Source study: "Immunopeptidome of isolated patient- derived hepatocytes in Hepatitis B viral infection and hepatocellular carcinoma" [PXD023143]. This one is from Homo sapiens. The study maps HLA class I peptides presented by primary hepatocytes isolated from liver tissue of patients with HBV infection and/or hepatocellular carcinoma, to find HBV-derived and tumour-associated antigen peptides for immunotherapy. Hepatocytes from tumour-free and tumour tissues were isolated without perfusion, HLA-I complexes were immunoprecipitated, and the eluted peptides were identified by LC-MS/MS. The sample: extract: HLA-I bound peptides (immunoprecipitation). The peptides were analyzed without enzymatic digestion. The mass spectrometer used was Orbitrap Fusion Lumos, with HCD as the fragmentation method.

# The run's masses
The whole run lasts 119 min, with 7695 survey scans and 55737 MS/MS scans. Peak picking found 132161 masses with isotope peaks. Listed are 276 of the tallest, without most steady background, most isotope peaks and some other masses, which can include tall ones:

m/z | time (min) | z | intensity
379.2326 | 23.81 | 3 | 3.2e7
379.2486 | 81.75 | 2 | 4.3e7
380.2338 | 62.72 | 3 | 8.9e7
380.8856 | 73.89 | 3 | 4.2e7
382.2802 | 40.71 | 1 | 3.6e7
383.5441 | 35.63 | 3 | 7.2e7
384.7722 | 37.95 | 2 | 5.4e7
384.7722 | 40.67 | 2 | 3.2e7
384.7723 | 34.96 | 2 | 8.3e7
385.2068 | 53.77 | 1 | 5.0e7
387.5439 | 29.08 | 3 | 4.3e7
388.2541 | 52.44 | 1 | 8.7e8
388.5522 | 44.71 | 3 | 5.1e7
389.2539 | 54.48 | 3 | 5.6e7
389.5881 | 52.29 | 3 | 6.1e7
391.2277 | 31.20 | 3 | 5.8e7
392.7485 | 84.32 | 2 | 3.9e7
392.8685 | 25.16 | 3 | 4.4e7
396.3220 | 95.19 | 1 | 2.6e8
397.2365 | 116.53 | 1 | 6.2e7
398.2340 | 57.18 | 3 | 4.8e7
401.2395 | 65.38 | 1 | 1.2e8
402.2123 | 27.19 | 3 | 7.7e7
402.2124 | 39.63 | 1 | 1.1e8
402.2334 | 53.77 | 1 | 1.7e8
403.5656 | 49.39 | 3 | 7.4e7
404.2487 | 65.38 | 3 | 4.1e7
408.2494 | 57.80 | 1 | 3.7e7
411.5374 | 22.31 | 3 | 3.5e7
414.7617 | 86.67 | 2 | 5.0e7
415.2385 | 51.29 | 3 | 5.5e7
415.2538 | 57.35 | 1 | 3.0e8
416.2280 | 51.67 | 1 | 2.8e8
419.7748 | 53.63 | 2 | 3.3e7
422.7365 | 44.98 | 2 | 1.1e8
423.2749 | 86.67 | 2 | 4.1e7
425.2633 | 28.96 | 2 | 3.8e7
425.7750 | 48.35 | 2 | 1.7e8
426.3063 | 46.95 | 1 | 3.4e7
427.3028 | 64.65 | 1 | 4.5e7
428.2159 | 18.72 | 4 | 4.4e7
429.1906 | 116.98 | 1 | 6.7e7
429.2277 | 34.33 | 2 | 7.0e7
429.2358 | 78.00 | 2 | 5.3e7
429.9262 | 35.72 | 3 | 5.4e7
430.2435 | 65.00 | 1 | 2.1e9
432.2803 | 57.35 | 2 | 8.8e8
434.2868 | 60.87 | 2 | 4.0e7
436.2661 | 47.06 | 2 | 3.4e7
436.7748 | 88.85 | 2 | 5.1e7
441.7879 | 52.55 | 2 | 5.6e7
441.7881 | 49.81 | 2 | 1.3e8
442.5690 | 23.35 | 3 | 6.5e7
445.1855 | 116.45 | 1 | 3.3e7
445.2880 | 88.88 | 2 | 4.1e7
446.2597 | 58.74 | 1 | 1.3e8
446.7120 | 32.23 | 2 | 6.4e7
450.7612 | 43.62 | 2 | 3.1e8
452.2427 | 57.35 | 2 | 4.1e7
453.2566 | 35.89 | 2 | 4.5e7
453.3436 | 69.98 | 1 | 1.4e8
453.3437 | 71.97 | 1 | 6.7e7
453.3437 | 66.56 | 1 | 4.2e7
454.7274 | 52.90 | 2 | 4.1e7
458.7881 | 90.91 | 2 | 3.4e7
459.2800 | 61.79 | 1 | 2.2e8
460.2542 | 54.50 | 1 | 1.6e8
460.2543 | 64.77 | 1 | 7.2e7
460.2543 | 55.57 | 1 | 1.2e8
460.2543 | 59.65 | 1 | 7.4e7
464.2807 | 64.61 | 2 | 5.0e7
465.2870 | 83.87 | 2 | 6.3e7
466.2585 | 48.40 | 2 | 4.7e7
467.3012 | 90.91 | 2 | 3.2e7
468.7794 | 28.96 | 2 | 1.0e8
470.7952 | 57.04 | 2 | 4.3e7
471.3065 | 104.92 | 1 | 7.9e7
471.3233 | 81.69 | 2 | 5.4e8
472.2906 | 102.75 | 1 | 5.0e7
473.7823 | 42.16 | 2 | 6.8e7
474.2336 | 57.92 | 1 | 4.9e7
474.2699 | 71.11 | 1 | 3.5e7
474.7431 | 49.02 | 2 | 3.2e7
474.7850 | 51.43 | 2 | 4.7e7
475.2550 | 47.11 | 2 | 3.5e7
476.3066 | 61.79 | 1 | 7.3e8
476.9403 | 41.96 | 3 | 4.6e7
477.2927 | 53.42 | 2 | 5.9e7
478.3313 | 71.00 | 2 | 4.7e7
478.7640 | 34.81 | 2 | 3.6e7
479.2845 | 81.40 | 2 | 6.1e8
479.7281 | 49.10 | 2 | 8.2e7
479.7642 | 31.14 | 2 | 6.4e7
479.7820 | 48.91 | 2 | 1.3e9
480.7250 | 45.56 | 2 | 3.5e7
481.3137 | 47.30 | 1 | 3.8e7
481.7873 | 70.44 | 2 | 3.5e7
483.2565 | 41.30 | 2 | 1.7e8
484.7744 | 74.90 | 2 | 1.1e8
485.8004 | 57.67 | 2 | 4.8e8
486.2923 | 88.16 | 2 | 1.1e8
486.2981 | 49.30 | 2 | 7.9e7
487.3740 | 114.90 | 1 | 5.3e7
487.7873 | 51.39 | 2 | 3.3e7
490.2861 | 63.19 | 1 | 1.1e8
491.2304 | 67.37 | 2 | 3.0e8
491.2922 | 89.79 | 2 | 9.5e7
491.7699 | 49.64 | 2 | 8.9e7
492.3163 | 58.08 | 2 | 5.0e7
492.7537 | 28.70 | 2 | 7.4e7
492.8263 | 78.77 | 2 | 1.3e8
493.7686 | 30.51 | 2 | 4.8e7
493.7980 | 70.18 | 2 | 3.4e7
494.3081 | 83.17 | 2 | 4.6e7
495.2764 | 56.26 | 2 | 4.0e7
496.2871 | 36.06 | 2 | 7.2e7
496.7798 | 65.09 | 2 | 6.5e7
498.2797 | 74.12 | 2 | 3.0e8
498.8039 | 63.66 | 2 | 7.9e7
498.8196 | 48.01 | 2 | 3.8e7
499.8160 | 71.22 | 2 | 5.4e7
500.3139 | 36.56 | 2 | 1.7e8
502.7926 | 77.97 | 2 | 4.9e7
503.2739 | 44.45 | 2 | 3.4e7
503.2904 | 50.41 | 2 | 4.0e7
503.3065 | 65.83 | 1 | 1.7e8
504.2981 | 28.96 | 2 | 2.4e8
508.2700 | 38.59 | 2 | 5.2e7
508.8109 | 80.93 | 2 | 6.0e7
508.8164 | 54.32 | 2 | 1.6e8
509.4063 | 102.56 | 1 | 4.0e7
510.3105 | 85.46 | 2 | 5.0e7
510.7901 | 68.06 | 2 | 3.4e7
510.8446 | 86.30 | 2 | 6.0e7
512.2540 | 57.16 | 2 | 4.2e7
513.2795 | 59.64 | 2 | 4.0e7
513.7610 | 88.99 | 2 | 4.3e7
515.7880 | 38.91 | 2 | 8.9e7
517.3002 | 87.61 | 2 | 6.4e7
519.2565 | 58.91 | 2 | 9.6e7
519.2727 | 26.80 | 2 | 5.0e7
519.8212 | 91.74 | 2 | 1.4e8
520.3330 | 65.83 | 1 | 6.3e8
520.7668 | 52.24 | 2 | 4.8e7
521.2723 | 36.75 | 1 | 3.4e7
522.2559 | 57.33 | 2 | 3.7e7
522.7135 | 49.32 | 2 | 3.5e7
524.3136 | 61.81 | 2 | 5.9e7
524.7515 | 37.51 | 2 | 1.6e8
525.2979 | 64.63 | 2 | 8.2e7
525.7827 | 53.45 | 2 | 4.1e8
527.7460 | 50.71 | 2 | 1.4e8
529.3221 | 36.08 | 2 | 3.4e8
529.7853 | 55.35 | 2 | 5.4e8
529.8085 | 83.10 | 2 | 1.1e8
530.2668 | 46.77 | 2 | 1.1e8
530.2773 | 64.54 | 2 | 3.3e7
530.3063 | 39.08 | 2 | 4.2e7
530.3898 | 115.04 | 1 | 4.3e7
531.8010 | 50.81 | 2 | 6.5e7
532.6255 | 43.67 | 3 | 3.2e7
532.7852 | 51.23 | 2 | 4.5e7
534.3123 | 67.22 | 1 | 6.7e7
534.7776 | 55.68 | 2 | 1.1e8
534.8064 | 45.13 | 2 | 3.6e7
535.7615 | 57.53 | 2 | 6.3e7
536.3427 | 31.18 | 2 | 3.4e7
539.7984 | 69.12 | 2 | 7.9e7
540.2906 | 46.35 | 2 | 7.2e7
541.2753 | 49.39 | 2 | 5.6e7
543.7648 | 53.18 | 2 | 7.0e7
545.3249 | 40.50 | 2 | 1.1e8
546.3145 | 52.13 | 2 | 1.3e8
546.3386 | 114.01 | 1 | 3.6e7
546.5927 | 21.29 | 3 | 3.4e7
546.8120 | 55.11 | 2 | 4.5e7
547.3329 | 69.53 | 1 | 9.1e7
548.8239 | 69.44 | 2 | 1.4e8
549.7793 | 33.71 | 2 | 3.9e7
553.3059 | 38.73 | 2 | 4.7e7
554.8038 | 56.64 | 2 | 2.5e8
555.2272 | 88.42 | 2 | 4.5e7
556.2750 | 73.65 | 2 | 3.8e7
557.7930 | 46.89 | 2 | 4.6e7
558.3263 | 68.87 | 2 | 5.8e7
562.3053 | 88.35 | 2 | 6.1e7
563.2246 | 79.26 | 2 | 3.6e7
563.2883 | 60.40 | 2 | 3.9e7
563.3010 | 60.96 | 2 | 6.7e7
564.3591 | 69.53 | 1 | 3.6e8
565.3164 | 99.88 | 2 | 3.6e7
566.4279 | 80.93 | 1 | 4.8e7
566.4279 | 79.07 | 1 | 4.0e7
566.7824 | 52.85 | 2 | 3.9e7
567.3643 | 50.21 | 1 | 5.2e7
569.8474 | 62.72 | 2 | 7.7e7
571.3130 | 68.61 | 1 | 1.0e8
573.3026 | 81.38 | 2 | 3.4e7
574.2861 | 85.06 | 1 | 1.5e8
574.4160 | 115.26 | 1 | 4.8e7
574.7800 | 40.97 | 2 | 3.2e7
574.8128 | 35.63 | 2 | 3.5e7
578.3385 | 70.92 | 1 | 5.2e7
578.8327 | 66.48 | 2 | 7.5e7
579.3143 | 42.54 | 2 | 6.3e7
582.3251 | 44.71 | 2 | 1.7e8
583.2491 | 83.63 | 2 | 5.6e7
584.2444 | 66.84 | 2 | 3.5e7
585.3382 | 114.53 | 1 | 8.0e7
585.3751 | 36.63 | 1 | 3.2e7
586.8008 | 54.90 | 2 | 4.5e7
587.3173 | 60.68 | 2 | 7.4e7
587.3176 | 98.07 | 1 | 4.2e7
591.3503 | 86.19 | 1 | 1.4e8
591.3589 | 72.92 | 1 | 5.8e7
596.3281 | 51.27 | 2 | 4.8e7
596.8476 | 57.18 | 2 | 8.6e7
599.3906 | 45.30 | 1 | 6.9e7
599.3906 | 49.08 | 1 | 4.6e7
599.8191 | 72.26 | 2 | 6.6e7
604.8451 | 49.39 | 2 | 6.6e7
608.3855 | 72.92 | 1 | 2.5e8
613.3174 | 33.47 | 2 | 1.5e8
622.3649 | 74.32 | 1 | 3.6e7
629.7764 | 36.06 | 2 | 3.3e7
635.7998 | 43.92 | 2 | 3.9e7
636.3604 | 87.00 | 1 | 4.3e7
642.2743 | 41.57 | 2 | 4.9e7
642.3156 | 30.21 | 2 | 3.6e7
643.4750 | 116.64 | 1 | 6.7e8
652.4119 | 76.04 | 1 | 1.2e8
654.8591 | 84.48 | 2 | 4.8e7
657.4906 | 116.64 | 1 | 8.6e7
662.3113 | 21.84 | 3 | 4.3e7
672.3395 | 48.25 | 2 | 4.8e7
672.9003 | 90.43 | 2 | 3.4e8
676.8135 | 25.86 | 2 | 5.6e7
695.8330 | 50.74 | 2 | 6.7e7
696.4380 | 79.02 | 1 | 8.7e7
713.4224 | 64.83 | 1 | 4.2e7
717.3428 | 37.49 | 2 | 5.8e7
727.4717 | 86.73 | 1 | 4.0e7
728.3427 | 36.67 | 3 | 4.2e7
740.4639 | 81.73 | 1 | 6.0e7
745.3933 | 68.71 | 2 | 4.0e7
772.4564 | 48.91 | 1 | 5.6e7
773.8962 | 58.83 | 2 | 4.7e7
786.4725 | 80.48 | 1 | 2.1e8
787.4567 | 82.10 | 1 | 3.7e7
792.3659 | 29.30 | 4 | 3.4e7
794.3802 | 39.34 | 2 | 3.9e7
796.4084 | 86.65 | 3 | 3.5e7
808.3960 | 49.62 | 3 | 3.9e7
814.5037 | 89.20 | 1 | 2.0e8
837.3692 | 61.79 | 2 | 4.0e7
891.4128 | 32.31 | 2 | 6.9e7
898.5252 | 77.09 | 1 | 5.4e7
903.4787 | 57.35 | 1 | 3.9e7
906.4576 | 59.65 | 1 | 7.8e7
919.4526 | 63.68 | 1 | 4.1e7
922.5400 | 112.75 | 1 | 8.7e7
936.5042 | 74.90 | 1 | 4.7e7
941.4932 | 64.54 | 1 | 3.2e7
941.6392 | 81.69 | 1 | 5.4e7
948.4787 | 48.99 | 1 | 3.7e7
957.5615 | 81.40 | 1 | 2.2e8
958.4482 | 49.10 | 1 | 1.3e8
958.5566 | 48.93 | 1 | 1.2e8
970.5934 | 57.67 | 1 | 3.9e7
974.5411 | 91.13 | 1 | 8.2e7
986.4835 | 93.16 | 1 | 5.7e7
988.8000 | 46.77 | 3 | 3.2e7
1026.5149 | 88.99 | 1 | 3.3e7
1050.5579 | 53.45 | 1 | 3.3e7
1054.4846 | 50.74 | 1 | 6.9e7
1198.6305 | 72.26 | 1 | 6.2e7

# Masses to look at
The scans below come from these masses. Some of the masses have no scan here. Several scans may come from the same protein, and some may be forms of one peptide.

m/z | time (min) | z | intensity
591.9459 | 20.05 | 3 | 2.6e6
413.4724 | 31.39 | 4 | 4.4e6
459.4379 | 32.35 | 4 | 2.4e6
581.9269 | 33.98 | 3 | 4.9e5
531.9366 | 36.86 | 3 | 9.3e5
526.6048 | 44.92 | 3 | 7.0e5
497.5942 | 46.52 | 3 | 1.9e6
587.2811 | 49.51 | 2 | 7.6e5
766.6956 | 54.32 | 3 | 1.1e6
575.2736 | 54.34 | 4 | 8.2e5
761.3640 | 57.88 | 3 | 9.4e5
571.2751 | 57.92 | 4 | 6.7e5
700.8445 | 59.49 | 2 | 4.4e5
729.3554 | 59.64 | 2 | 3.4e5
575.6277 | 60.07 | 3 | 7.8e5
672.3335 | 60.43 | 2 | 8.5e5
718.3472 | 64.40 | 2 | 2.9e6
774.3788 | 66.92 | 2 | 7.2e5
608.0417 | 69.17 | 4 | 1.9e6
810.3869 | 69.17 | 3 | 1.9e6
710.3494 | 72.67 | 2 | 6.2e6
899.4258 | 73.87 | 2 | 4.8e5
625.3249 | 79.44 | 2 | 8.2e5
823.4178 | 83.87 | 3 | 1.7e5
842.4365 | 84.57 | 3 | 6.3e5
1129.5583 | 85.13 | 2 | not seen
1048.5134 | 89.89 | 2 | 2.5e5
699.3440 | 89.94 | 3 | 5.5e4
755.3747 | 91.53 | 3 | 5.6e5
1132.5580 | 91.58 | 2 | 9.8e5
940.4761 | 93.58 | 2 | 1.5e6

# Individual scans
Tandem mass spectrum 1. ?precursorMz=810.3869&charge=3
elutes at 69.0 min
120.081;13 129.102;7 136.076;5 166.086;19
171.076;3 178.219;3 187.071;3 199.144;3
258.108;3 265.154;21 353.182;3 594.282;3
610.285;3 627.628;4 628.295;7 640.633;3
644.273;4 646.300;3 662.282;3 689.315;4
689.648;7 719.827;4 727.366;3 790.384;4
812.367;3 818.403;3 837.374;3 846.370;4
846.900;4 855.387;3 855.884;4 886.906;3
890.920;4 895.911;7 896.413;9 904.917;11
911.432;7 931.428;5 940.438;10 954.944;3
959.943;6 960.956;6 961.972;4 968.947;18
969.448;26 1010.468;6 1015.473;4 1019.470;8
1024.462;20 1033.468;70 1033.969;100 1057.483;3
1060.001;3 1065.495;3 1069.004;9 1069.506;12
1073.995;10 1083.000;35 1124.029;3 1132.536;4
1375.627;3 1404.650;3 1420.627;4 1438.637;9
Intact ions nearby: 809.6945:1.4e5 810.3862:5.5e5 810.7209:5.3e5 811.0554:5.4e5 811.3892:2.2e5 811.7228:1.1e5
Peak labels:
120.08	imm(F)
136.08	imm(Y)
166.09	y1
187.07	internal-GE
199.14	internal-VV
258.11	internal-AGE
265.15	y2
644.27	b6-H2O
662.28	b6
719.83	b13++
790.38	b7
846.37	b16-H2O++
855.39	b16++
855.88	b16++ 13C
895.91	b17-H2O++
896.41	b17-NH3++
904.92	b17++
931.43	b18-H2O++
940.44	b18++
959.94	b19-H2O++
968.95	b19++
969.45	b19++ 13C
1010.47	b9
1024.46	b20-H2O++
1033.47	b20++
1033.97	b20++ 13C
1074.00	b21-H2O++
1083.00	b21++
1124.03	b22-NH3++
1132.54	b22++
1420.63	b13-H2O
1438.64	b13
Candidate: EDGTKMKGYSFGHPSSVAGEVVF
Reliability: 0.99
Protein: Carbamoyl-phosphate synthase [ammonia], mitochondrial (CPS1, P31327)

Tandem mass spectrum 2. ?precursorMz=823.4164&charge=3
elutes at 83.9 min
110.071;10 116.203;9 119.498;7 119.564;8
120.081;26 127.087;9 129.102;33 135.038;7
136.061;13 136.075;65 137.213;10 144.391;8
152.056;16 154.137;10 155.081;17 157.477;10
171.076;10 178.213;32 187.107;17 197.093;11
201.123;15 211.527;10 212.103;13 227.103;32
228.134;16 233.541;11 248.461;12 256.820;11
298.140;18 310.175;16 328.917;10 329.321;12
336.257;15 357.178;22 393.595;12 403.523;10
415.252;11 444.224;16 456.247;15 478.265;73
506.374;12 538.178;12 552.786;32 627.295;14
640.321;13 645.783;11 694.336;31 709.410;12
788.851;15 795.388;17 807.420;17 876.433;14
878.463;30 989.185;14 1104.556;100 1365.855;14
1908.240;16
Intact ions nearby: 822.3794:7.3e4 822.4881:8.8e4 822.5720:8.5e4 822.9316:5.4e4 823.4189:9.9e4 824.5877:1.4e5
Peak labels:
120.08	imm(F)
129.10	y1-H2O
136.08	imm(Y)
227.10	internal-PE
228.13	b3
298.14	internal-PEA
310.18	y2
357.18	b4
456.25	b5
478.27	y4
552.79	y10++
627.30	internal-PEAITD
694.34	y6
807.42	y7
878.46	y8
1104.56	y10
Candidate: VAGEVVFNTGLGGYPEAITDPAYK
Reliability: 0.90
Protein: Carbamoyl-phosphate synthase [ammonia], mitochondrial (CPS1, P31327)

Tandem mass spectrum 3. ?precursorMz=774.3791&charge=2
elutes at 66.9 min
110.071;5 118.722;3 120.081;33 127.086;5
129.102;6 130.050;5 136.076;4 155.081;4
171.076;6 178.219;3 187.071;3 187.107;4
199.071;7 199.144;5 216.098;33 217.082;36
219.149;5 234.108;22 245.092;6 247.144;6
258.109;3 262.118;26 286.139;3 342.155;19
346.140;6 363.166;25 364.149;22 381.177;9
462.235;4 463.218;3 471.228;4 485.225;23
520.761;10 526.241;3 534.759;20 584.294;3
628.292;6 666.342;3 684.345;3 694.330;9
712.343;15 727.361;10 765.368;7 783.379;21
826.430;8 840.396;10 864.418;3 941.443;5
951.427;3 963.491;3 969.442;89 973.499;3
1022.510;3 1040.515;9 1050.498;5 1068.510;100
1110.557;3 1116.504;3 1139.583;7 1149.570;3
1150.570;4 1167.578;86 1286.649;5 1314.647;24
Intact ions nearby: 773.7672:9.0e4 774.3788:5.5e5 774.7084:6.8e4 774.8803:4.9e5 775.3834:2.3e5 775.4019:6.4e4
Peak labels:
110.07	imm(H)
120.08	imm(F)
187.07	internal-GE
187.11	internal-SV
199.14	internal-VV
216.10	y2-H2O
217.08	y2-NH3
219.15	internal-VF-CO
234.11	y2
247.14	internal-VF
258.11	internal-AGE
262.12	internal-FN
286.14	internal-GEV
342.16	b3
363.17	y3-H2O
364.15	y3-NH3
381.18	y3
462.24	y4-H2O
463.22	y4-NH3
485.23	b10++
526.24	b5
534.76	b11++
584.29	b12++
684.35	a7
694.33	b7-H2O
712.34	b7
783.38	b8
840.40	b9
941.44	a10
951.43	b10-H2O
969.44	b10
1022.51	y10
1040.52	a11
1050.50	b11-H2O
1068.51	b11
1139.58	a12
1149.57	b12-H2O
1150.57	b12-H2O 13C
1167.58	b12
1286.65	a13
1314.65	b13
Candidate: FGHPSSVAGEVVFNT
Reliability: 0.99
Protein: Carbamoyl-phosphate synthase [ammonia], mitochondrial (CPS1, P31327)

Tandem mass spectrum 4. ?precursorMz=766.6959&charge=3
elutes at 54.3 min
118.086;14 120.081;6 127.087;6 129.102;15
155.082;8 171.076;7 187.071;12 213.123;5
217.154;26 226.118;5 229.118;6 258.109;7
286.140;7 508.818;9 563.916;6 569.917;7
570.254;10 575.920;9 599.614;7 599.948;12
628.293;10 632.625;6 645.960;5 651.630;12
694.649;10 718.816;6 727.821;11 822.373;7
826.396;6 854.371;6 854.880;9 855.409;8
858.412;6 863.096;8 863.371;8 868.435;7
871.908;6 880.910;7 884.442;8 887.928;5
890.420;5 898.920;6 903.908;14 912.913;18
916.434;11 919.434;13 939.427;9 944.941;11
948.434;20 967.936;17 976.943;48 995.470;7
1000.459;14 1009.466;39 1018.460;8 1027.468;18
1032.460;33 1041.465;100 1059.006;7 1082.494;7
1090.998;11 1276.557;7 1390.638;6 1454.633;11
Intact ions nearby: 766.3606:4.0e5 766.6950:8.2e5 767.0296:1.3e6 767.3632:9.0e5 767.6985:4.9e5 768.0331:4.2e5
Peak labels:
118.09	y1
120.08	imm(F)
187.07	internal-GE
217.15	y2
229.12	internal-EV
258.11	internal-AGE
286.14	internal-GEV
718.82	b13-H2O++
727.82	b13++
854.37	b16-H2O++
854.88	b16-H2O++ 13C
903.91	b17-H2O++
912.91	b17++
939.43	b18-H2O++
948.43	b18++
967.94	b19-H2O++
976.94	b19++
1032.46	b20-H2O++
1041.47	b20++
1082.49	b21-NH3++
1091.00	b21++
1390.64	b13-CH4SO
1454.63	b13
Candidate: EDGTKM[Oxidation]KGYSFGHPSSVAGEVV
Reliability: 0.90
Protein: Carbamoyl-phosphate synthase [ammonia], mitochondrial (CPS1, P31327)

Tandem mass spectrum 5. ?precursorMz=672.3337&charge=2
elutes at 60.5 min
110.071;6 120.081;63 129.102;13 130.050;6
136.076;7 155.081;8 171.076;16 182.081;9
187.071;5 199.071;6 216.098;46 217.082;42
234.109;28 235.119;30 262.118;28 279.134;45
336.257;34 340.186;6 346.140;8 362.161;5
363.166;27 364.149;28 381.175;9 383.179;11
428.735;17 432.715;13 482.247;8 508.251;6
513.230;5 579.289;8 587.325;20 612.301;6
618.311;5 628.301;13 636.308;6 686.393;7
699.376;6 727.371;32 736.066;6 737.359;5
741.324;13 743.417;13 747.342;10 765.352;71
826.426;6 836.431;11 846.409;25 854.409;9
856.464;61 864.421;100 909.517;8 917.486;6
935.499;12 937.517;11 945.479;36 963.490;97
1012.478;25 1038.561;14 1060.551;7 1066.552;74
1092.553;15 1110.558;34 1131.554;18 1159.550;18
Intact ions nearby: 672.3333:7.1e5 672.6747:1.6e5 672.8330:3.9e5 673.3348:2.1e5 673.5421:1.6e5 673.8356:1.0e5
Relative to scan 3, the neutral mass is about 204.09 Da lighter. Recurring here: that scan's y2 and y3. Shifted by that mass, divided by the ion's charge: that scan's b7 to 508.25 (b5 here), b8 to 579.29 (b6 here), b9 to 636.31 (b7 here), b10 to 765.35 (b8 here), b10++ to 383.18 (b8++ here).
Peak labels:
110.07	imm(H)
120.08	imm(F)
187.07	internal-GE
216.10	y2-H2O
217.08	y2-NH3
234.11	y2
235.12	b2
262.12	internal-FN
363.17	y3-H2O
364.15	y3-NH3
381.18	y3
383.18	b8++
432.72	b9++
482.25	b10++
508.25	b5
579.29	b6
636.31	b7
737.36	a8
747.34	b8-H2O
765.35	b8
836.43	a9
846.41	b9-H2O
864.42	b9
935.50	a10
945.48	b10-H2O
963.49	b10
1092.55	b11-H2O
1110.56	b11
Candidate: HPSSVAGEVVFNT
Reliability: 0.99
Protein: Carbamoyl-phosphate synthase [ammonia], mitochondrial (CPS1, P31327)

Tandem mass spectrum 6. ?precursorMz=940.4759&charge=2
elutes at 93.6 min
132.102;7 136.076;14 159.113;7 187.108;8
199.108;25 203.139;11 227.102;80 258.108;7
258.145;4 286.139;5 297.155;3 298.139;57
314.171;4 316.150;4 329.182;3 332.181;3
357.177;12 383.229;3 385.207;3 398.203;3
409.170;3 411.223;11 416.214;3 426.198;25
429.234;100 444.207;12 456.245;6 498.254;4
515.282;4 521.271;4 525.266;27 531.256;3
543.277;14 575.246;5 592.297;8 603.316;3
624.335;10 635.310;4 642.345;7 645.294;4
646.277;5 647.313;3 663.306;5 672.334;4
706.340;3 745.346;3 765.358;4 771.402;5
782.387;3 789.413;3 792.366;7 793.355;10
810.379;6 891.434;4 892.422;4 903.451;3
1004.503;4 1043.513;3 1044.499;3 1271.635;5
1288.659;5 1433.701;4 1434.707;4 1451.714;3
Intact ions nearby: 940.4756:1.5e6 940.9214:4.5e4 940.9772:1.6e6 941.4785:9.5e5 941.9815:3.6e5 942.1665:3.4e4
Peak labels:
132.10	y1
136.08	imm(Y)
159.11	a2
187.11	b2
199.11	internal-PE-CO
203.14	y2
227.10	internal-PE
258.11	internal-AGE
258.15	b3
286.14	internal-GEV
297.16	b4-H2O
298.14	internal-PEA
314.17	y3-H2O
329.18	internal-TGLG
332.18	y3
357.18	internal-VAGE
385.21	internal-GEVV
411.22	y4-H2O
416.21	a5
426.20	b5-H2O
429.23	y4
444.21	b5
515.28	a6
525.27	b6-H2O
543.28	b6
592.30	y5
624.34	b7-H2O
642.35	b7
706.34	y7
771.40	b8-H2O
789.41	b8
903.45	b9
1004.50	b10
1043.51	b11-H2O
1044.50	b11-NH3
1271.64	b14-NH3
1288.66	b14
1433.70	b15-H2O
1434.71	b15-H2O 13C
1451.71	b15
Candidate: SVAGEVVFNTGLGGYPEAI
Reliability: 0.99
Protein: Carbamoyl-phosphate synthase [ammonia], mitochondrial (CPS1, P31327)

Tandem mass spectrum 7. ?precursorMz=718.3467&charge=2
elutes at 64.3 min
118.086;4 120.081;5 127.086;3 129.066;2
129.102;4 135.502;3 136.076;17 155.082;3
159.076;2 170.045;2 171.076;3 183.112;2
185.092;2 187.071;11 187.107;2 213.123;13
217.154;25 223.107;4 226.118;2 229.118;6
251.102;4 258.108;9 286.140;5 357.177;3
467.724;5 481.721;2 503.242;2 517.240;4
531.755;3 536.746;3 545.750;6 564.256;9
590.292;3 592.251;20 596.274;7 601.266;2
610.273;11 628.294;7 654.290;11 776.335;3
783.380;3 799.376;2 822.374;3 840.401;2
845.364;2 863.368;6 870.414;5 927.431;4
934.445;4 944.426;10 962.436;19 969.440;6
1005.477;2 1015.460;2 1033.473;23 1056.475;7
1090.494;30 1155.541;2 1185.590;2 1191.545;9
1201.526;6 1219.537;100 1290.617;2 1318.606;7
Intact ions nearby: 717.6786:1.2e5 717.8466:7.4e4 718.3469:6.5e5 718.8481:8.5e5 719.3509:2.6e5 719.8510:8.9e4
Relative to scan 4, this peptide measures about 862.39 Da lighter. Recurring here: scan 4's y1 and y2. Shifted by that mass, divided by the ion's charge: that scan's b13 to 592.25 (b5 here), b17++ to 481.72 (b9++ here), b18++ to 517.24 (b10++ here), b19++ to 545.75 (b11++ here), b20++ to 610.27 (b12++ here).
Peak labels:
118.09	y1
120.08	imm(F)
129.07	internal-AG
136.08	imm(Y)
159.08	internal-GE-CO
185.09	internal-PS
187.07	internal-GE
187.11	internal-SV
217.15	y2
223.11	a2
229.12	internal-EV
251.10	b2
258.11	internal-AGE
286.14	internal-GEV
357.18	internal-VAGE
481.72	b9++
517.24	b10++
536.75	b11-H2O++
545.75	b11++
564.26	a5
592.25	b5
601.27	b12-H2O++
610.27	b12++
776.34	b7
845.36	b8-H2O
863.37	b8
934.45	a9
944.43	b9-H2O
962.44	b9
1005.48	a10
1015.46	b10-H2O
1033.47	b10
1090.49	b11
1185.59	y12
1191.55	a12
1201.53	b12-H2O
1219.54	b12
1290.62	a13
1318.61	b13
Candidate: YSFGHPSSVAGEVV
Reliability: 0.99
Protein: Carbamoyl-phosphate synthase [ammonia], mitochondrial (CPS1, P31327)

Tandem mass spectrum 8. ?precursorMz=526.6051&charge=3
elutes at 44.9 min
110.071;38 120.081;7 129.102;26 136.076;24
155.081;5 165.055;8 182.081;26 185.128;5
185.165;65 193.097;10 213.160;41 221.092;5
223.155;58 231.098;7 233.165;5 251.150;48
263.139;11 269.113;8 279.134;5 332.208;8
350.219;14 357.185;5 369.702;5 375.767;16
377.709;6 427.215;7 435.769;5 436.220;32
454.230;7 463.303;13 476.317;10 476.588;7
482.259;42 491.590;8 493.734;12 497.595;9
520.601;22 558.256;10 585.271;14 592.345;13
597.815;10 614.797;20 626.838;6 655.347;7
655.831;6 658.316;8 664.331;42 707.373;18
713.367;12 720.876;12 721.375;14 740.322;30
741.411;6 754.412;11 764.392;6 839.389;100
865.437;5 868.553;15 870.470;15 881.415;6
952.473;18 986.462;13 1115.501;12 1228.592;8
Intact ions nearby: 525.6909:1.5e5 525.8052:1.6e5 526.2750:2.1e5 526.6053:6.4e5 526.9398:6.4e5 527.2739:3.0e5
Peak labels:
110.07	imm(H)
136.08	imm(Y)
185.17	internal-IV-CO
193.10	internal-GY-CO
213.16	internal-IV
221.09	internal-GY
223.16	a2
251.15	b2
269.11	y2
332.21	b3-H2O
350.22	b3
357.19	y6++
427.22	y8-H2O++
436.22	y8++
454.23	y4
463.30	b4
493.73	y9++
520.60	prec-H2O+++
558.26	y10++
585.27	y5
592.35	b5
614.80	y11++
626.84	b11++
655.35	b12++
664.33	y12++
707.37	b6
713.37	y6
720.88	y13++
721.38	y13++ 13C
764.39	b7
865.44	b8
986.46	y9
1115.50	y10
1228.59	y11
Candidate: HIVLEDGTKMKGYS
Reliability: 0.99
Protein: Carbamoyl-phosphate synthase [ammonia], mitochondrial (CPS1, P31327)

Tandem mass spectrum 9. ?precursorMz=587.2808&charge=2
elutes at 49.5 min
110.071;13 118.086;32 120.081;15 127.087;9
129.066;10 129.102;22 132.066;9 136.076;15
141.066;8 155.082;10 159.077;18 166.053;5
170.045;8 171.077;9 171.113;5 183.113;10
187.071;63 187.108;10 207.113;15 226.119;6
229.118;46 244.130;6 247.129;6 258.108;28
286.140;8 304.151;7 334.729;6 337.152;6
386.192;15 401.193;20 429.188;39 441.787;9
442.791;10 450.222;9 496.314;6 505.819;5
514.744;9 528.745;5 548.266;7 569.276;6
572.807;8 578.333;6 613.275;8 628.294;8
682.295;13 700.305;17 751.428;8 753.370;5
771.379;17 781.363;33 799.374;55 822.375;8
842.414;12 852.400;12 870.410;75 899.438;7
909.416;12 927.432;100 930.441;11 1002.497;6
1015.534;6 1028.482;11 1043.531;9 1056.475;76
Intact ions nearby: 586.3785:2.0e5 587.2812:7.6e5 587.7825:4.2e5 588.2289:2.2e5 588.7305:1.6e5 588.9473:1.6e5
Compared with scan 7, the neutral mass is about 262.13 Da lighter. Recurring here: scan 7's y1. Shifted by that mass: scan 7's b9 to 700.31 (b7 here), b13 to 1056.48 (b11 here).
Peak labels:
110.07	imm(H)
118.09	y1
120.08	imm(F)
129.07	internal-AG
159.08	internal-GE-CO
171.11	internal-VA
187.07	internal-GE
187.11	internal-SV
207.11	a2
229.12	y2-H2O
247.13	y2
258.11	internal-AGE
286.14	y3-H2O
304.15	y3
401.19	a4
429.19	b4
528.75	b11++
613.28	b6
682.30	b7-H2O
700.31	b7
771.38	a8
781.36	b8-H2O
799.37	b8
842.41	a9
852.40	b9-H2O
870.41	b9
899.44	a10
909.42	b10-H2O
927.43	b10
1028.48	a11
1056.48	b11
Candidate: SFGHPSSVAGEV
Reliability: 0.99
Protein: Carbamoyl-phosphate synthase [ammonia], mitochondrial (CPS1, P31327)

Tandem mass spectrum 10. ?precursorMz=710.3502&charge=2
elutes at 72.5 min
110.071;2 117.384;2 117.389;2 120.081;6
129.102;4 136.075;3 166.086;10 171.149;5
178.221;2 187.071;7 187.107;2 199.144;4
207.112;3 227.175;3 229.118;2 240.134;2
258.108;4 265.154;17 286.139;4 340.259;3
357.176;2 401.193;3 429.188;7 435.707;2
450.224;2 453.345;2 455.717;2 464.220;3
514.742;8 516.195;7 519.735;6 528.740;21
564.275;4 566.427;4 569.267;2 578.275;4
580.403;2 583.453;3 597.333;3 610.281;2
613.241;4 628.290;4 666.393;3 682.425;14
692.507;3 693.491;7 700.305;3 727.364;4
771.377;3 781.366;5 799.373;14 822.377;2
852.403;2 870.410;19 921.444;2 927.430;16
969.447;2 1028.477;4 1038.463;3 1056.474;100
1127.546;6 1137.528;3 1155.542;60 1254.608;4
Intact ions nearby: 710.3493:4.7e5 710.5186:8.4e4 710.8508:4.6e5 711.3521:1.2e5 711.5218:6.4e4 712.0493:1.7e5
Against scan 9, this peptide measures about 246.14 Da heavier. Recurring here: that scan's b4, b7, b8, b9, b10, b11 and b11++.
Peak labels:
110.07	imm(H)
120.08	imm(F)
166.09	y1
171.15	internal-VV-CO
187.07	internal-GE
187.11	internal-SV
199.14	internal-VV
207.11	a2
229.12	internal-EV
258.11	internal-AGE
265.15	y2
286.14	internal-GEV
357.18	internal-VAGE
401.19	a4
429.19	b4
435.71	b9++
464.22	b10++
519.74	b11-H2O++
528.74	b11++
569.27	b12-H2O++
578.28	b12++
700.31	b7
771.38	a8
781.37	b8-H2O
799.37	b8
852.40	b9-H2O
870.41	b9
927.43	b10
1028.48	a11
1038.46	b11-H2O
1056.47	b11
1127.55	a12
1137.53	b12-H2O
1155.54	b12
1254.61	b13
Candidate: SFGHPSSVAGEVVF
Reliability: 0.99
Protein: Carbamoyl-phosphate synthase [ammonia], mitochondrial (CPS1, P31327)

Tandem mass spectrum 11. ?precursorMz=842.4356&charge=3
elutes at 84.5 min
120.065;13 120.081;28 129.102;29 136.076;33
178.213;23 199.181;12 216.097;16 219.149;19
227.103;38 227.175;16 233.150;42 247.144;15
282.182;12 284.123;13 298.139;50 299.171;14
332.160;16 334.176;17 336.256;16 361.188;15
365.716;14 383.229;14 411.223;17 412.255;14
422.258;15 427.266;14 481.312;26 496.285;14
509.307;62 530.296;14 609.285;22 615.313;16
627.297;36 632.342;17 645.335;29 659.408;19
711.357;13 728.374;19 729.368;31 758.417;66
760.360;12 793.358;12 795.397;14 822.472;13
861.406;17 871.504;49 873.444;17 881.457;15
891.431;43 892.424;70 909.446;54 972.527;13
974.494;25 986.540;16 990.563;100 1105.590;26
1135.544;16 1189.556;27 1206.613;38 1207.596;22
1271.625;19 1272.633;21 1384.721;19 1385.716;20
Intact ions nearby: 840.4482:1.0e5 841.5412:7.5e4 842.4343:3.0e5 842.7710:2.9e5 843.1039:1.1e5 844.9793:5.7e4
Peak labels:
120.07	y1
120.08	imm(F)
136.08	imm(Y)
199.18	internal-IL-CO
216.10	internal-NT
219.15	a2
227.10	internal-PE
227.18	internal-IL
233.15	y2
247.14	b2
284.12	internal-DPA
298.14	internal-PEA
299.17	internal-GQI
332.16	internal-PAY
361.19	b3
411.22	internal-PEAI
412.26	internal-GQIL
427.27	internal-KGQI
615.31	b6-NH3
627.30	internal-PEAITD
632.34	b6
645.34	internal-PAYKGQ
659.41	y6
728.37	b8-H2O
822.47	y7
881.46	y16-H2O++
891.43	b9-H2O
892.42	b9-NH3
909.45	b9
990.56	y9
1105.59	y10
1135.54	b11
1189.56	b12-NH3
Candidate: VFNTGLGGYPEAITDPAYKGQILT
Reliability: 0.99
Protein: Carbamoyl-phosphate synthase [ammonia], mitochondrial (CPS1, P31327)

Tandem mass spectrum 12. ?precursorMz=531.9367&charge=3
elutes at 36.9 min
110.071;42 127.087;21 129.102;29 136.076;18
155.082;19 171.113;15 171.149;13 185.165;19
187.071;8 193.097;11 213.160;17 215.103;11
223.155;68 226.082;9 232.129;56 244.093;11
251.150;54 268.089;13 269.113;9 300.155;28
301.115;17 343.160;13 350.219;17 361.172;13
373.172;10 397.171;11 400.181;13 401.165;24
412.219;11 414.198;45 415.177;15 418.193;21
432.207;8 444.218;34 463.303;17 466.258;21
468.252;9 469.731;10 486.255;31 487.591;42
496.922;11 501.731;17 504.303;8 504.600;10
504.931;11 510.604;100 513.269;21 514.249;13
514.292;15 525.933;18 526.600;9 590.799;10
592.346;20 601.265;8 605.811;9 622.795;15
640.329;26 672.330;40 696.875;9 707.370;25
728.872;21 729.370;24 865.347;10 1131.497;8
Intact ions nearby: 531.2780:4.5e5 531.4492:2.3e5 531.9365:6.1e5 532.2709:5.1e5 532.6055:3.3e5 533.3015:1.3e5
Relative to scan 8, the neutral mass is about 15.99 Da heavier. The peaks in common include scan 8's b2, b3, b4, b5, b6 and y2. Shifted by that mass, divided by the ion's charge: that scan's y5 to 601.27, y8++ to 444.22, y9++ to 501.73, y10 to 1131.50, y11++ to 622.80.
Peak labels:
110.07	imm(H)
136.08	imm(Y)
223.16	a2
251.15	b2
269.11	y2
350.22	b3
412.22	y8-CH4SO++
444.22	y8++
463.30	b4
469.73	y9-CH4SO++
501.73	y9++
510.60	prec-CH4SO+++
525.93	prec-H2O+++
590.80	y11-CH4SO++
592.35	b5
601.27	y5
622.80	y11++
640.33	y12-CH4SO++
672.33	y12++
696.88	y13-CH4SO++
707.37	b6
728.87	y13++
729.37	y13++ 13C
1131.50	y10
Candidate: HIVLEDGTKM[Oxidation]KGYS
Reliability: 0.99
Protein: Carbamoyl-phosphate synthase [ammonia], mitochondrial (CPS1, P31327)

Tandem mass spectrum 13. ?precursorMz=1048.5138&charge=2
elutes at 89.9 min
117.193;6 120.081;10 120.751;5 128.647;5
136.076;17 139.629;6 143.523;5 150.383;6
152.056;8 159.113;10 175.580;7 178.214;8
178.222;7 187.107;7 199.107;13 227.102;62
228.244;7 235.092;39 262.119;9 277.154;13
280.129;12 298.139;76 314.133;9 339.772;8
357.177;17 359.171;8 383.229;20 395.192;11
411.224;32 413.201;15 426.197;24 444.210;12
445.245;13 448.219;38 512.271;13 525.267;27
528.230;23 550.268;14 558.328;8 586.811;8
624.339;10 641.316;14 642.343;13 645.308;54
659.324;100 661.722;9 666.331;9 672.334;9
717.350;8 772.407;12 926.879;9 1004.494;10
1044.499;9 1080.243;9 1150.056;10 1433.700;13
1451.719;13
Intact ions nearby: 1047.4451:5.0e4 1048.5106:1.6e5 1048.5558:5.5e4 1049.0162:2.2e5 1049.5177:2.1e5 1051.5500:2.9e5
Against scan 6, this peptide measures about 216.08 Da heavier. Recurring here: scan 6's b2, b5, b7, b10 and b15. Shifted by that mass: that scan's y4 to 645.31 (y6 here).
Peak labels:
120.08	imm(F)
136.08	imm(Y)
159.11	a2
187.11	b2
235.09	y2
280.13	internal-PEA-H2O
298.14	internal-PEA
357.18	internal-VAGE
411.22	internal-PEAI
426.20	b5-H2O
444.21	b5
512.27	internal-PEAIT
525.27	b6-H2O
624.34	b7-H2O
642.34	b7
645.31	y6
1004.49	b10
1044.50	b11-NH3
1433.70	b15-H2O
1451.72	b15
Candidate: SVAGEVVFNTGLGGYPEAITD
Reliability: 0.90
Protein: Carbamoyl-phosphate synthase [ammonia], mitochondrial (CPS1, P31327)

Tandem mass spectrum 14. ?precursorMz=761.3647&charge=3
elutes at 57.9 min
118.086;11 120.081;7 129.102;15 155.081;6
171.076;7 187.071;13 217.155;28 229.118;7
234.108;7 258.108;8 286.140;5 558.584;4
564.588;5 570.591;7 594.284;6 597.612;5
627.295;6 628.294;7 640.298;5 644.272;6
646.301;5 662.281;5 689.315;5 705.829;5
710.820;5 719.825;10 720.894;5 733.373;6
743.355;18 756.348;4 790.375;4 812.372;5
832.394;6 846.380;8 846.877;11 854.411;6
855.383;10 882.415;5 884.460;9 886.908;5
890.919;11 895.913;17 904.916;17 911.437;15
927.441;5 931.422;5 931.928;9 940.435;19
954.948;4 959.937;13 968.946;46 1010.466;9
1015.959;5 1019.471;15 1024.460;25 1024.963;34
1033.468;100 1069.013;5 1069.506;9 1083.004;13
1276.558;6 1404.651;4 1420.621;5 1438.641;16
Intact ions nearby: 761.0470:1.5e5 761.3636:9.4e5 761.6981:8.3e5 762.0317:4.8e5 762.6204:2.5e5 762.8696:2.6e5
Against scan 4, this peptide measures about 15.99 Da lighter. The peaks in common include scan 4's y1 and y2. Shifted by that mass, divided by the ion's charge: that scan's b13 to 1438.64, b13++ to 719.83, b17++ to 904.92, b18++ to 940.44, b19++ to 968.95.
Peak labels:
118.09	y1
120.08	imm(F)
187.07	internal-GE
217.16	y2
229.12	internal-EV
258.11	internal-AGE
286.14	internal-GEV
644.27	b6-H2O
662.28	b6
710.82	b13-H2O++
719.83	b13++
790.38	b7
846.38	b16-H2O++
846.88	b16-NH3++
855.38	b16++
895.91	b17-H2O++
904.92	b17++
931.42	b18-H2O++
931.93	b18-NH3++
940.44	b18++
959.94	b19-H2O++
968.95	b19++
1010.47	b9
1024.46	b20-H2O++
1024.96	b20-NH3++
1033.47	b20++
1083.00	b21++
1420.62	b13-H2O
1438.64	b13
Candidate: EDGTKMKGYSFGHPSSVAGEVV
Reliability: 0.90
Protein: Carbamoyl-phosphate synthase [ammonia], mitochondrial (CPS1, P31327)

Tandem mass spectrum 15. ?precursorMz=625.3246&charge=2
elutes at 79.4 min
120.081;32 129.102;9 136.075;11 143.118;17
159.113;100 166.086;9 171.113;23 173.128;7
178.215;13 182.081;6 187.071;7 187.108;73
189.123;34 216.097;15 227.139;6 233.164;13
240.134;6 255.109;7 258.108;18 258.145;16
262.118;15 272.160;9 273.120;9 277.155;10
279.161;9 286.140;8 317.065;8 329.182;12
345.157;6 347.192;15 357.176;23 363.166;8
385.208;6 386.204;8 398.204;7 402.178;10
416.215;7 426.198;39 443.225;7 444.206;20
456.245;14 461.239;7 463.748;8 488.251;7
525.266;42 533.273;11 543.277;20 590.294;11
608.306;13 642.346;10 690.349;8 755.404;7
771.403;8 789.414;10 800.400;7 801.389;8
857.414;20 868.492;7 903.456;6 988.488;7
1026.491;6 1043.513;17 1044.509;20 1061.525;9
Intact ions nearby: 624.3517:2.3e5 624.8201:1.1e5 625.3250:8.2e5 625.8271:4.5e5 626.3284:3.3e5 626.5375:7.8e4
Against scan 6, this peptide measures about 630.30 Da lighter. Recurring here: that scan's b2, b3, b5, b6, b7, b8 and b9.
Peak labels:
120.08	imm(F)
159.11	a2
171.11	y2-H2O
187.07	internal-GE
187.11	b2
189.12	y2
216.10	internal-NT
240.13	b3-H2O
255.11	internal-NTG-H2O
258.11	internal-AGE
258.15	b3
262.12	internal-FN
272.16	internal-TGL
273.12	internal-NTG
286.14	internal-GEV
329.18	y4-H2O
345.16	internal-FNT-H2O
347.19	y4
357.18	internal-VAGE
363.17	internal-FNT
385.21	internal-GEVV
386.20	internal-NTGL
416.22	a5
426.20	b5-H2O
443.23	y5-H2O
444.21	b5
461.24	y5
525.27	b6-H2O
543.28	b6
590.29	y6-H2O
608.31	y6
642.35	b7
690.35	y7-NH3
771.40	b8-H2O
789.41	b8
903.46	b9
1043.51	b11-H2O
1044.51	b11-NH3
1061.53	b11
Candidate: SVAGEVVFNTGLG
Reliability: 0.99
Protein: Carbamoyl-phosphate synthase [ammonia], mitochondrial (CPS1, P31327)

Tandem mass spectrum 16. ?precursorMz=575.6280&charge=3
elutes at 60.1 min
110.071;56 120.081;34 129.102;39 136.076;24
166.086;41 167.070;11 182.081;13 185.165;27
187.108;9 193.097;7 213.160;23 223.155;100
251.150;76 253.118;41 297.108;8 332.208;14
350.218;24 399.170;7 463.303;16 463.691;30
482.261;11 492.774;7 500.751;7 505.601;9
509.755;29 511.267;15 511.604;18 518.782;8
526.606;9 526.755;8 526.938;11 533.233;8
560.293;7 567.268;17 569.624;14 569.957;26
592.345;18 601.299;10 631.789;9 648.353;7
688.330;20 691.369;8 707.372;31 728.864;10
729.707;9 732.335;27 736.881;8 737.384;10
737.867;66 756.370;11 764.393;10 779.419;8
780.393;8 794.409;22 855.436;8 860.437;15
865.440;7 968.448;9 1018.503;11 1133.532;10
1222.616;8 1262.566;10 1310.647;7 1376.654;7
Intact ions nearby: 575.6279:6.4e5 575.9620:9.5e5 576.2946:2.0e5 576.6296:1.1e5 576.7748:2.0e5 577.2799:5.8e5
Against scan 8, this peptide measures about 147.07 Da heavier. Shared peaks include scan 8's b2, b3, b4, b5, b6, b7 and b8. Shifted by that mass, divided by the ion's charge: scan 8's y4 to 601.30 (y5 here), y5 to 732.34 (y6 here), y6 to 860.44 (y7 here), y8++ to 509.76 (y9++ here), y9 to 1133.53 (y10 here).
Peak labels:
110.07	imm(H)
120.08	imm(F)
136.08	imm(Y)
166.09	y1
185.17	internal-IV-CO
213.16	internal-IV
223.16	a2
251.15	b2
253.12	y2
332.21	b3-H2O
350.22	b3
463.30	b4
500.75	y9-H2O++
509.76	y9++
567.27	y10++
569.62	prec-H2O+++
569.96	prec-NH3+++
592.35	b5
601.30	y5
631.79	y11++
688.33	y12++
707.37	b6
728.86	y13-H2O++
732.34	y6
736.88	b13++
737.38	b13++ 13C
737.87	y13++
764.39	b7
780.39	b14++
794.41	y14++
860.44	y7
865.44	b8
1018.50	y9
1133.53	y10
1262.57	y11
Candidate: HIVLEDGTKMKGYSF
Reliability: 0.99
Protein: Carbamoyl-phosphate synthase [ammonia], mitochondrial (CPS1, P31327)

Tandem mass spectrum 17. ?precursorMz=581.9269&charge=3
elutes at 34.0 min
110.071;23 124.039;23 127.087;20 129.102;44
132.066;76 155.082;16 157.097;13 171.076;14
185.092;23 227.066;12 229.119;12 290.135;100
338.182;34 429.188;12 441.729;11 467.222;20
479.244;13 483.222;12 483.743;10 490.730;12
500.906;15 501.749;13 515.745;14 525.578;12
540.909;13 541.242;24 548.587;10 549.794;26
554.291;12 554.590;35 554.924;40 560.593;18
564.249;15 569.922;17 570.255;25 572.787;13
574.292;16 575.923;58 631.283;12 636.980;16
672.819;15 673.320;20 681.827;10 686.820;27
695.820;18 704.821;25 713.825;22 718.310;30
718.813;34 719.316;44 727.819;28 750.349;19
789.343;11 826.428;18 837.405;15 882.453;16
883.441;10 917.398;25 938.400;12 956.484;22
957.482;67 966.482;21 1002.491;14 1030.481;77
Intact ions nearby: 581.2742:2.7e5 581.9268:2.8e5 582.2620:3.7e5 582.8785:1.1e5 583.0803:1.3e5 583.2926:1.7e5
Peak labels:
110.07	imm(H)
227.07	b2-H2O
290.14	y3
429.19	internal-SFGH
560.59	prec-CH4SO+++
575.92	prec-H2O+++
631.28	y6
718.31	y7
718.81	b13-H2O++
719.32	b13-H2O++ 13C
727.82	b13++
750.35	y14++
789.34	b7-NH3
938.40	y9
Candidate: EDGTKM[Oxidation]KGYSFGHPSS
Reliability: 0.90
Protein: Carbamoyl-phosphate synthase [ammonia], mitochondrial (CPS1, P31327)

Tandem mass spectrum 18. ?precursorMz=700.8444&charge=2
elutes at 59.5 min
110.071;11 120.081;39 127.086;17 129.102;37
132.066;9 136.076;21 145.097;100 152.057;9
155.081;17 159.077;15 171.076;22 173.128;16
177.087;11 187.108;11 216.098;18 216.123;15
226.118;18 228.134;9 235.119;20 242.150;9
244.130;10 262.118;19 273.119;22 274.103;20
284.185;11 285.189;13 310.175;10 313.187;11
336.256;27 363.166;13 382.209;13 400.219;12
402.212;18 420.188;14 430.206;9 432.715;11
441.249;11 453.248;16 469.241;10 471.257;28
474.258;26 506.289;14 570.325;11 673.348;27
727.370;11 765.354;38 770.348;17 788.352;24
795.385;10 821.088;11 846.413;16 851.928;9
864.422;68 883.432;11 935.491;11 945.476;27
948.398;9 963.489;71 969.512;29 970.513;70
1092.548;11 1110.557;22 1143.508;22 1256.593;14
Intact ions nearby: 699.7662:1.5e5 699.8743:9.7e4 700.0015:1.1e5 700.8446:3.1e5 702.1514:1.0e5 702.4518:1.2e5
Against scan 5, the neutral mass is about 57.02 Da heavier. Shared peaks include that scan's b2, b8, b9, b9++, b10 and b11.
Peak labels:
110.07	imm(H)
120.08	imm(F)
159.08	y2-H2O
177.09	y2
228.13	internal-VAG
235.12	b2
273.12	y3-H2O
274.10	y3-NH3
363.17	internal-FNT
420.19	y4-H2O
432.72	b9++
765.35	b8
846.41	b9-H2O
864.42	b9
935.49	a10
945.48	b10-H2O
963.49	b10
1092.55	b11-H2O
1110.56	b11
Candidate: HPSSVAGEVVFNTG
Reliability: 0.90
Protein: Carbamoyl-phosphate synthase [ammonia], mitochondrial (CPS1, P31327)

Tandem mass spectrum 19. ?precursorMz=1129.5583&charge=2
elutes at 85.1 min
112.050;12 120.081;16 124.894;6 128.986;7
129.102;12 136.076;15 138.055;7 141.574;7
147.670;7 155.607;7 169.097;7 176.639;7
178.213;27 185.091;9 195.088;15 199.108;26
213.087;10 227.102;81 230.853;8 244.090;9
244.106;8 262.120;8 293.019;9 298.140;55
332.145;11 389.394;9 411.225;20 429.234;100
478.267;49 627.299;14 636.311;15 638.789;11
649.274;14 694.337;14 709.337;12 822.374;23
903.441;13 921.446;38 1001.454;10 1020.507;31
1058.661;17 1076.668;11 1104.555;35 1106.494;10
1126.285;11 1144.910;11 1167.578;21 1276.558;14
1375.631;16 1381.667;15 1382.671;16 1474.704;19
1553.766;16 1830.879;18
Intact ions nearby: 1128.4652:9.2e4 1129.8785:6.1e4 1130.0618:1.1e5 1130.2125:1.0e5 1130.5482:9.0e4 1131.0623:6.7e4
Compared with scan 6, the neutral mass is about 378.16 Da heavier. The peaks in common include that scan's y4. Moved by the same mass: scan 6's b3 to 636.31 (b7 here), b5 to 822.37 (b9 here), b6 to 921.45 (b10 here), b7 to 1020.51 (b11 here), b8 to 1167.58 (b12 here).
Peak labels:
120.08	imm(F)
136.08	imm(Y)
195.09	b2
298.14	internal-PEA
411.23	y4-H2O
429.23	y4
636.31	b7
822.37	b9
921.45	b10
1020.51	b11
1167.58	b12
1382.67	b14
Candidate: GHPSSVAGEVVFNTGLGGYPEAI
Reliability: 0.90
Protein: Carbamoyl-phosphate synthase [ammonia], mitochondrial (CPS1, P31327)

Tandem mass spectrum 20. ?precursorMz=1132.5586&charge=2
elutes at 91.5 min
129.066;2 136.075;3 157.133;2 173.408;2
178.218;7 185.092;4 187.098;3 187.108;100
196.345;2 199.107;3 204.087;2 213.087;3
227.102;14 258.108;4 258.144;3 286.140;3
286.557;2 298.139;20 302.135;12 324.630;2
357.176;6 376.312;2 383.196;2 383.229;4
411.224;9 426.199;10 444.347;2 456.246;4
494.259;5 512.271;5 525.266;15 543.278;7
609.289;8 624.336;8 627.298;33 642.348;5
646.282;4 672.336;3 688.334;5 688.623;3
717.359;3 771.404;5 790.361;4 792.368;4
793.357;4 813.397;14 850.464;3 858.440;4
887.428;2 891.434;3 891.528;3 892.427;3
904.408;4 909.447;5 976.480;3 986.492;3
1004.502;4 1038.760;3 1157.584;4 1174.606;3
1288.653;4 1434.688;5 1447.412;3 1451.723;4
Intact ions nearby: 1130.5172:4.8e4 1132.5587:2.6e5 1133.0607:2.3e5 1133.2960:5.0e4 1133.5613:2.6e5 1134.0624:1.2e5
Against scan 13, the neutral mass is about 168.09 Da heavier. The peaks in common include that scan's b2, b7, b10 and b15. Moved by the same mass: that scan's y6 to 813.40 (y8 here).
Peak labels:
129.07	internal-AG
136.08	imm(Y)
185.09	internal-DP-CO
187.11	b2
199.11	internal-PE-CO
213.09	internal-DP
227.10	internal-PE
258.11	internal-AGE
258.14	b3
286.14	internal-GEV
298.14	internal-PEA
302.14	y3
357.18	internal-VAGE
411.22	internal-PEAI
426.20	b5-H2O
512.27	internal-PEAIT
525.27	b6-H2O
543.28	b6
624.34	b7-H2O
627.30	internal-PEAITD
642.35	b7
771.40	b8-H2O
813.40	y8
976.48	y9
986.49	b10-H2O
1004.50	b10
1157.58	b12-NH3
1174.61	b12
1288.65	b14
1434.69	b15-NH3
1451.72	b15
Candidate: SVAGEVVFNTGLGGYPEAITDPA
Reliability: 0.90
Protein: Carbamoyl-phosphate synthase [ammonia], mitochondrial (CPS1, P31327)

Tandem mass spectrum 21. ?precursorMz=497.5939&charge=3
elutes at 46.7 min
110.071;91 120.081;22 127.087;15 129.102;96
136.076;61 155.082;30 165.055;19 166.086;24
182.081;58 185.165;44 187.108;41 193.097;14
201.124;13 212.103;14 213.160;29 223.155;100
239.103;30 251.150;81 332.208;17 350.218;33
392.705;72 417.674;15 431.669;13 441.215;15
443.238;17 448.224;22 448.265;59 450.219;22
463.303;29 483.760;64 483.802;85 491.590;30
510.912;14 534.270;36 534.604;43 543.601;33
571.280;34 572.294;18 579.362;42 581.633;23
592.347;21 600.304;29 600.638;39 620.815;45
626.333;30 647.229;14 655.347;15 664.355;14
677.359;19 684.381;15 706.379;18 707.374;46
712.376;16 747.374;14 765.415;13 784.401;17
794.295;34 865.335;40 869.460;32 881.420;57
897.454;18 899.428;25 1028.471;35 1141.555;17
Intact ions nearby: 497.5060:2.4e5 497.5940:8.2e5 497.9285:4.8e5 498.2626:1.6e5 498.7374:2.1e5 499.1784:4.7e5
Relative to scan 8, the neutral mass is about 87.03 Da lighter. The peaks in common include that scan's b2, b3, b4, b5, b6 and b12++. Moved by the same mass, divided by the ion's charge: that scan's y2 to 182.08 (y1 here), y6 to 626.33 (y5 here), y8++ to 392.71 (y7++ here), y9 to 899.43 (y8 here), y9++ to 450.22 (y8++ here).
Peak labels:
110.07	imm(H)
136.08	imm(Y)
182.08	y1
185.17	internal-IV-CO
213.16	internal-IV
223.16	a2
239.10	y2
251.15	b2
332.21	b3-H2O
350.22	b3
392.71	y7++
441.22	y8-H2O++
450.22	y8++
463.30	b4
491.59	prec-H2O+++
571.28	y10++
592.35	b5
620.82	y11++
626.33	y5
655.35	b12++
677.36	y12++
707.37	b6
784.40	y7
881.42	y8-H2O
899.43	y8
1028.47	y9
1141.56	y10
Candidate: HIVLEDGTKMKGY
Reliability: 0.99
Protein: Carbamoyl-phosphate synthase [ammonia], mitochondrial (CPS1, P31327)

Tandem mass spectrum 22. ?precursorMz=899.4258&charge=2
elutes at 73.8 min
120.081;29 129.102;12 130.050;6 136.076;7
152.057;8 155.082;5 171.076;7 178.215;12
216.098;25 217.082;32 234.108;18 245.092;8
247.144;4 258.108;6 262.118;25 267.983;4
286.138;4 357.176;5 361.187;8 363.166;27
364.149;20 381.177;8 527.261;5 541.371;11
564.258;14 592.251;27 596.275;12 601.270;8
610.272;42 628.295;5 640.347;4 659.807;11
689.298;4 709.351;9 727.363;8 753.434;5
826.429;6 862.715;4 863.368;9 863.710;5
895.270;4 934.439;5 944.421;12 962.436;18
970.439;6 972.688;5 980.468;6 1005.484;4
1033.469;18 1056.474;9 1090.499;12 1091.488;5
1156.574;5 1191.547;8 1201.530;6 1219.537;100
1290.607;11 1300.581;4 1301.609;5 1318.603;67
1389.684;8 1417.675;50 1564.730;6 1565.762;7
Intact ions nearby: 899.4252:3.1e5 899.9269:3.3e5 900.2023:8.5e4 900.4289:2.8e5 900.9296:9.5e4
Compared with scan 3, the neutral mass is about 250.09 Da heavier. Shared peaks include that scan's y2 and y3. Shifted by that mass: scan 3's b3 to 592.25 (b5 here), b7 to 962.44 (b9 here), b8 to 1033.47 (b10 here), b9 to 1090.50 (b11 here), b10 to 1219.54 (b12 here).
Peak labels:
120.08	imm(F)
136.08	imm(Y)
216.10	y2-H2O
217.08	y2-NH3
234.11	y2
247.14	internal-VF
258.11	internal-AGE
262.12	internal-FN
286.14	internal-GEV
357.18	internal-VAGE
361.19	internal-VFN
363.17	y3-H2O
364.15	y3-NH3
381.18	y3
564.26	a5
592.25	b5
601.27	b12-H2O++
610.27	b12++
659.81	b13++
689.30	b6
863.37	b8
934.44	a9
944.42	b9-H2O
962.44	b9
1005.48	y10-NH3
1033.47	b10
1090.50	b11
1191.55	a12
1201.53	b12-H2O
1219.54	b12
1290.61	a13
1318.60	b13
1389.68	a14
1417.68	b14
1564.73	b15
Candidate: YSFGHPSSVAGEVVFNT
Reliability: 0.99
Protein: Carbamoyl-phosphate synthase [ammonia], mitochondrial (CPS1, P31327)

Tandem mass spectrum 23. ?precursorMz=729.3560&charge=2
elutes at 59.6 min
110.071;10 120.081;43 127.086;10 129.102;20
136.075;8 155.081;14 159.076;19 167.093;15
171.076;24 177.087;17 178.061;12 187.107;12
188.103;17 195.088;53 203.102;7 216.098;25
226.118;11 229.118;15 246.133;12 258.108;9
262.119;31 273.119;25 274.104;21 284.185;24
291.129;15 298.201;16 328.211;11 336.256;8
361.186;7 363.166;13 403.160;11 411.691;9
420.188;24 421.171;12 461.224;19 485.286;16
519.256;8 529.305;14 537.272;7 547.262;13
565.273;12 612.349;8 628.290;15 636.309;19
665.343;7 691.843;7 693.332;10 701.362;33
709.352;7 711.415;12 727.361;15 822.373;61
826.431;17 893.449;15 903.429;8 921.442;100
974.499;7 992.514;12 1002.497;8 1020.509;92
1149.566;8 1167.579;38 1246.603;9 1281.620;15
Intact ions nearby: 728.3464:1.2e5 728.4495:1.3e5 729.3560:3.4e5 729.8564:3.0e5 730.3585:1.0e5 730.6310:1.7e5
Compared with scan 18, the neutral mass is about 57.02 Da heavier. Shared peaks include that scan's y2. Shifted by that mass, divided by the ion's charge: that scan's b8 to 822.37 (b9 here), b9 to 921.44 (b10 here), b9++ to 461.22 (b10++ here), b10 to 1020.51 (b11 here), b11 to 1167.58 (b12 here).
Peak labels:
110.07	imm(H)
120.08	imm(F)
159.08	y2-H2O
167.09	a2
177.09	y2
187.11	internal-SV
188.10	internal-NT-CO
195.09	b2
216.10	internal-NT
229.12	internal-EV
258.11	internal-AGE
262.12	internal-FN
273.12	y3-H2O
274.10	y3-NH3
291.13	y3
361.19	internal-VFN
363.17	internal-FNT
411.69	b9++
420.19	y4-H2O
421.17	y4-NH3
461.22	b10++
519.26	y5-H2O
537.27	y5
547.26	b6-H2O
565.27	b6
636.31	b7
691.84	b14++
693.33	b8
822.37	b9
893.45	a10
903.43	b10-H2O
921.44	b10
974.50	y10-H2O
992.51	y10
1002.50	b11-H2O
1020.51	b11
1149.57	b12-H2O
1167.58	b12
1246.60	y13-NH3
1281.62	b13
Candidate: GHPSSVAGEVVFNTG
Reliability: 0.99
Protein: Carbamoyl-phosphate synthase [ammonia], mitochondrial (CPS1, P31327)

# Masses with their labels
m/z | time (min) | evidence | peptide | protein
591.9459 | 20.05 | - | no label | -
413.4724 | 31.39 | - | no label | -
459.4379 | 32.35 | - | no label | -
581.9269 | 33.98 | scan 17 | EDGTKM[Oxidation]KGYSFGHPSS | CPS1
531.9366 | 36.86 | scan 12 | HIVLEDGTKM[Oxidation]KGYS | CPS1
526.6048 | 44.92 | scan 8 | HIVLEDGTKMKGYS | CPS1
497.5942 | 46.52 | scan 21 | HIVLEDGTKMKGY | CPS1
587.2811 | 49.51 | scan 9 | SFGHPSSVAGEV | CPS1
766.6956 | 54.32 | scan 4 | EDGTKM[Oxidation]KGYSFGHPSSVAGEVV | CPS1
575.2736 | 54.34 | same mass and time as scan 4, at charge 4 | EDGTKM[Oxidation]KGYSFGHPSSVAGEVV | CPS1
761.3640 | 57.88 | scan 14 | EDGTKMKGYSFGHPSSVAGEVV | CPS1
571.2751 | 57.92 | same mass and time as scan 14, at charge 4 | EDGTKMKGYSFGHPSSVAGEVV | CPS1
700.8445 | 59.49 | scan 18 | HPSSVAGEVVFNTG | CPS1
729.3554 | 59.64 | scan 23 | GHPSSVAGEVVFNTG | CPS1
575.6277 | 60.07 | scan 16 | HIVLEDGTKMKGYSF | CPS1
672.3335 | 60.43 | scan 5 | HPSSVAGEVVFNT | CPS1
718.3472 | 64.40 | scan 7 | YSFGHPSSVAGEVV | CPS1
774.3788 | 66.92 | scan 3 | FGHPSSVAGEVVFNT | CPS1
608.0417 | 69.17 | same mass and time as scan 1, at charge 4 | EDGTKMKGYSFGHPSSVAGEVVF | CPS1
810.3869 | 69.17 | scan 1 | EDGTKMKGYSFGHPSSVAGEVVF | CPS1
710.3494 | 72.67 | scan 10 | SFGHPSSVAGEVVF | CPS1
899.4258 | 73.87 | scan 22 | YSFGHPSSVAGEVVFNT | CPS1
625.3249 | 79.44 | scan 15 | SVAGEVVFNTGLG | CPS1
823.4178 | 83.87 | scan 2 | VAGEVVFNTGLGGYPEAITDPAYK | CPS1
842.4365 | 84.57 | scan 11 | VFNTGLGGYPEAITDPAYKGQILT | CPS1
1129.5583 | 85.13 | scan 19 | GHPSSVAGEVVFNTGLGGYPEAI | CPS1
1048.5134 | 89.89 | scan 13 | SVAGEVVFNTGLGGYPEAITD | CPS1
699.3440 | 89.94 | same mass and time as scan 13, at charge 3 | SVAGEVVFNTGLGGYPEAITD | CPS1
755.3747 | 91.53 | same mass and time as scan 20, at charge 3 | SVAGEVVFNTGLGGYPEAITDPA | CPS1
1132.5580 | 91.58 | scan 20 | SVAGEVVFNTGLGGYPEAITDPA | CPS1
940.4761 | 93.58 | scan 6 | SVAGEVVFNTGLGGYPEAI | CPS1

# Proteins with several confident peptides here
- Scans 1, 2, 3, 4, 5, 6, 7, 8, 9, 10, 11, 12, 13, 14, 15, 16, 17, 18, 19, 20, 21, 22 and 23: 21 peptides of Carbamoyl-phosphate synthase [ammonia], mitochondrial (CPS1, P31327). These scans cover residues 47-95 of its 1500 residues.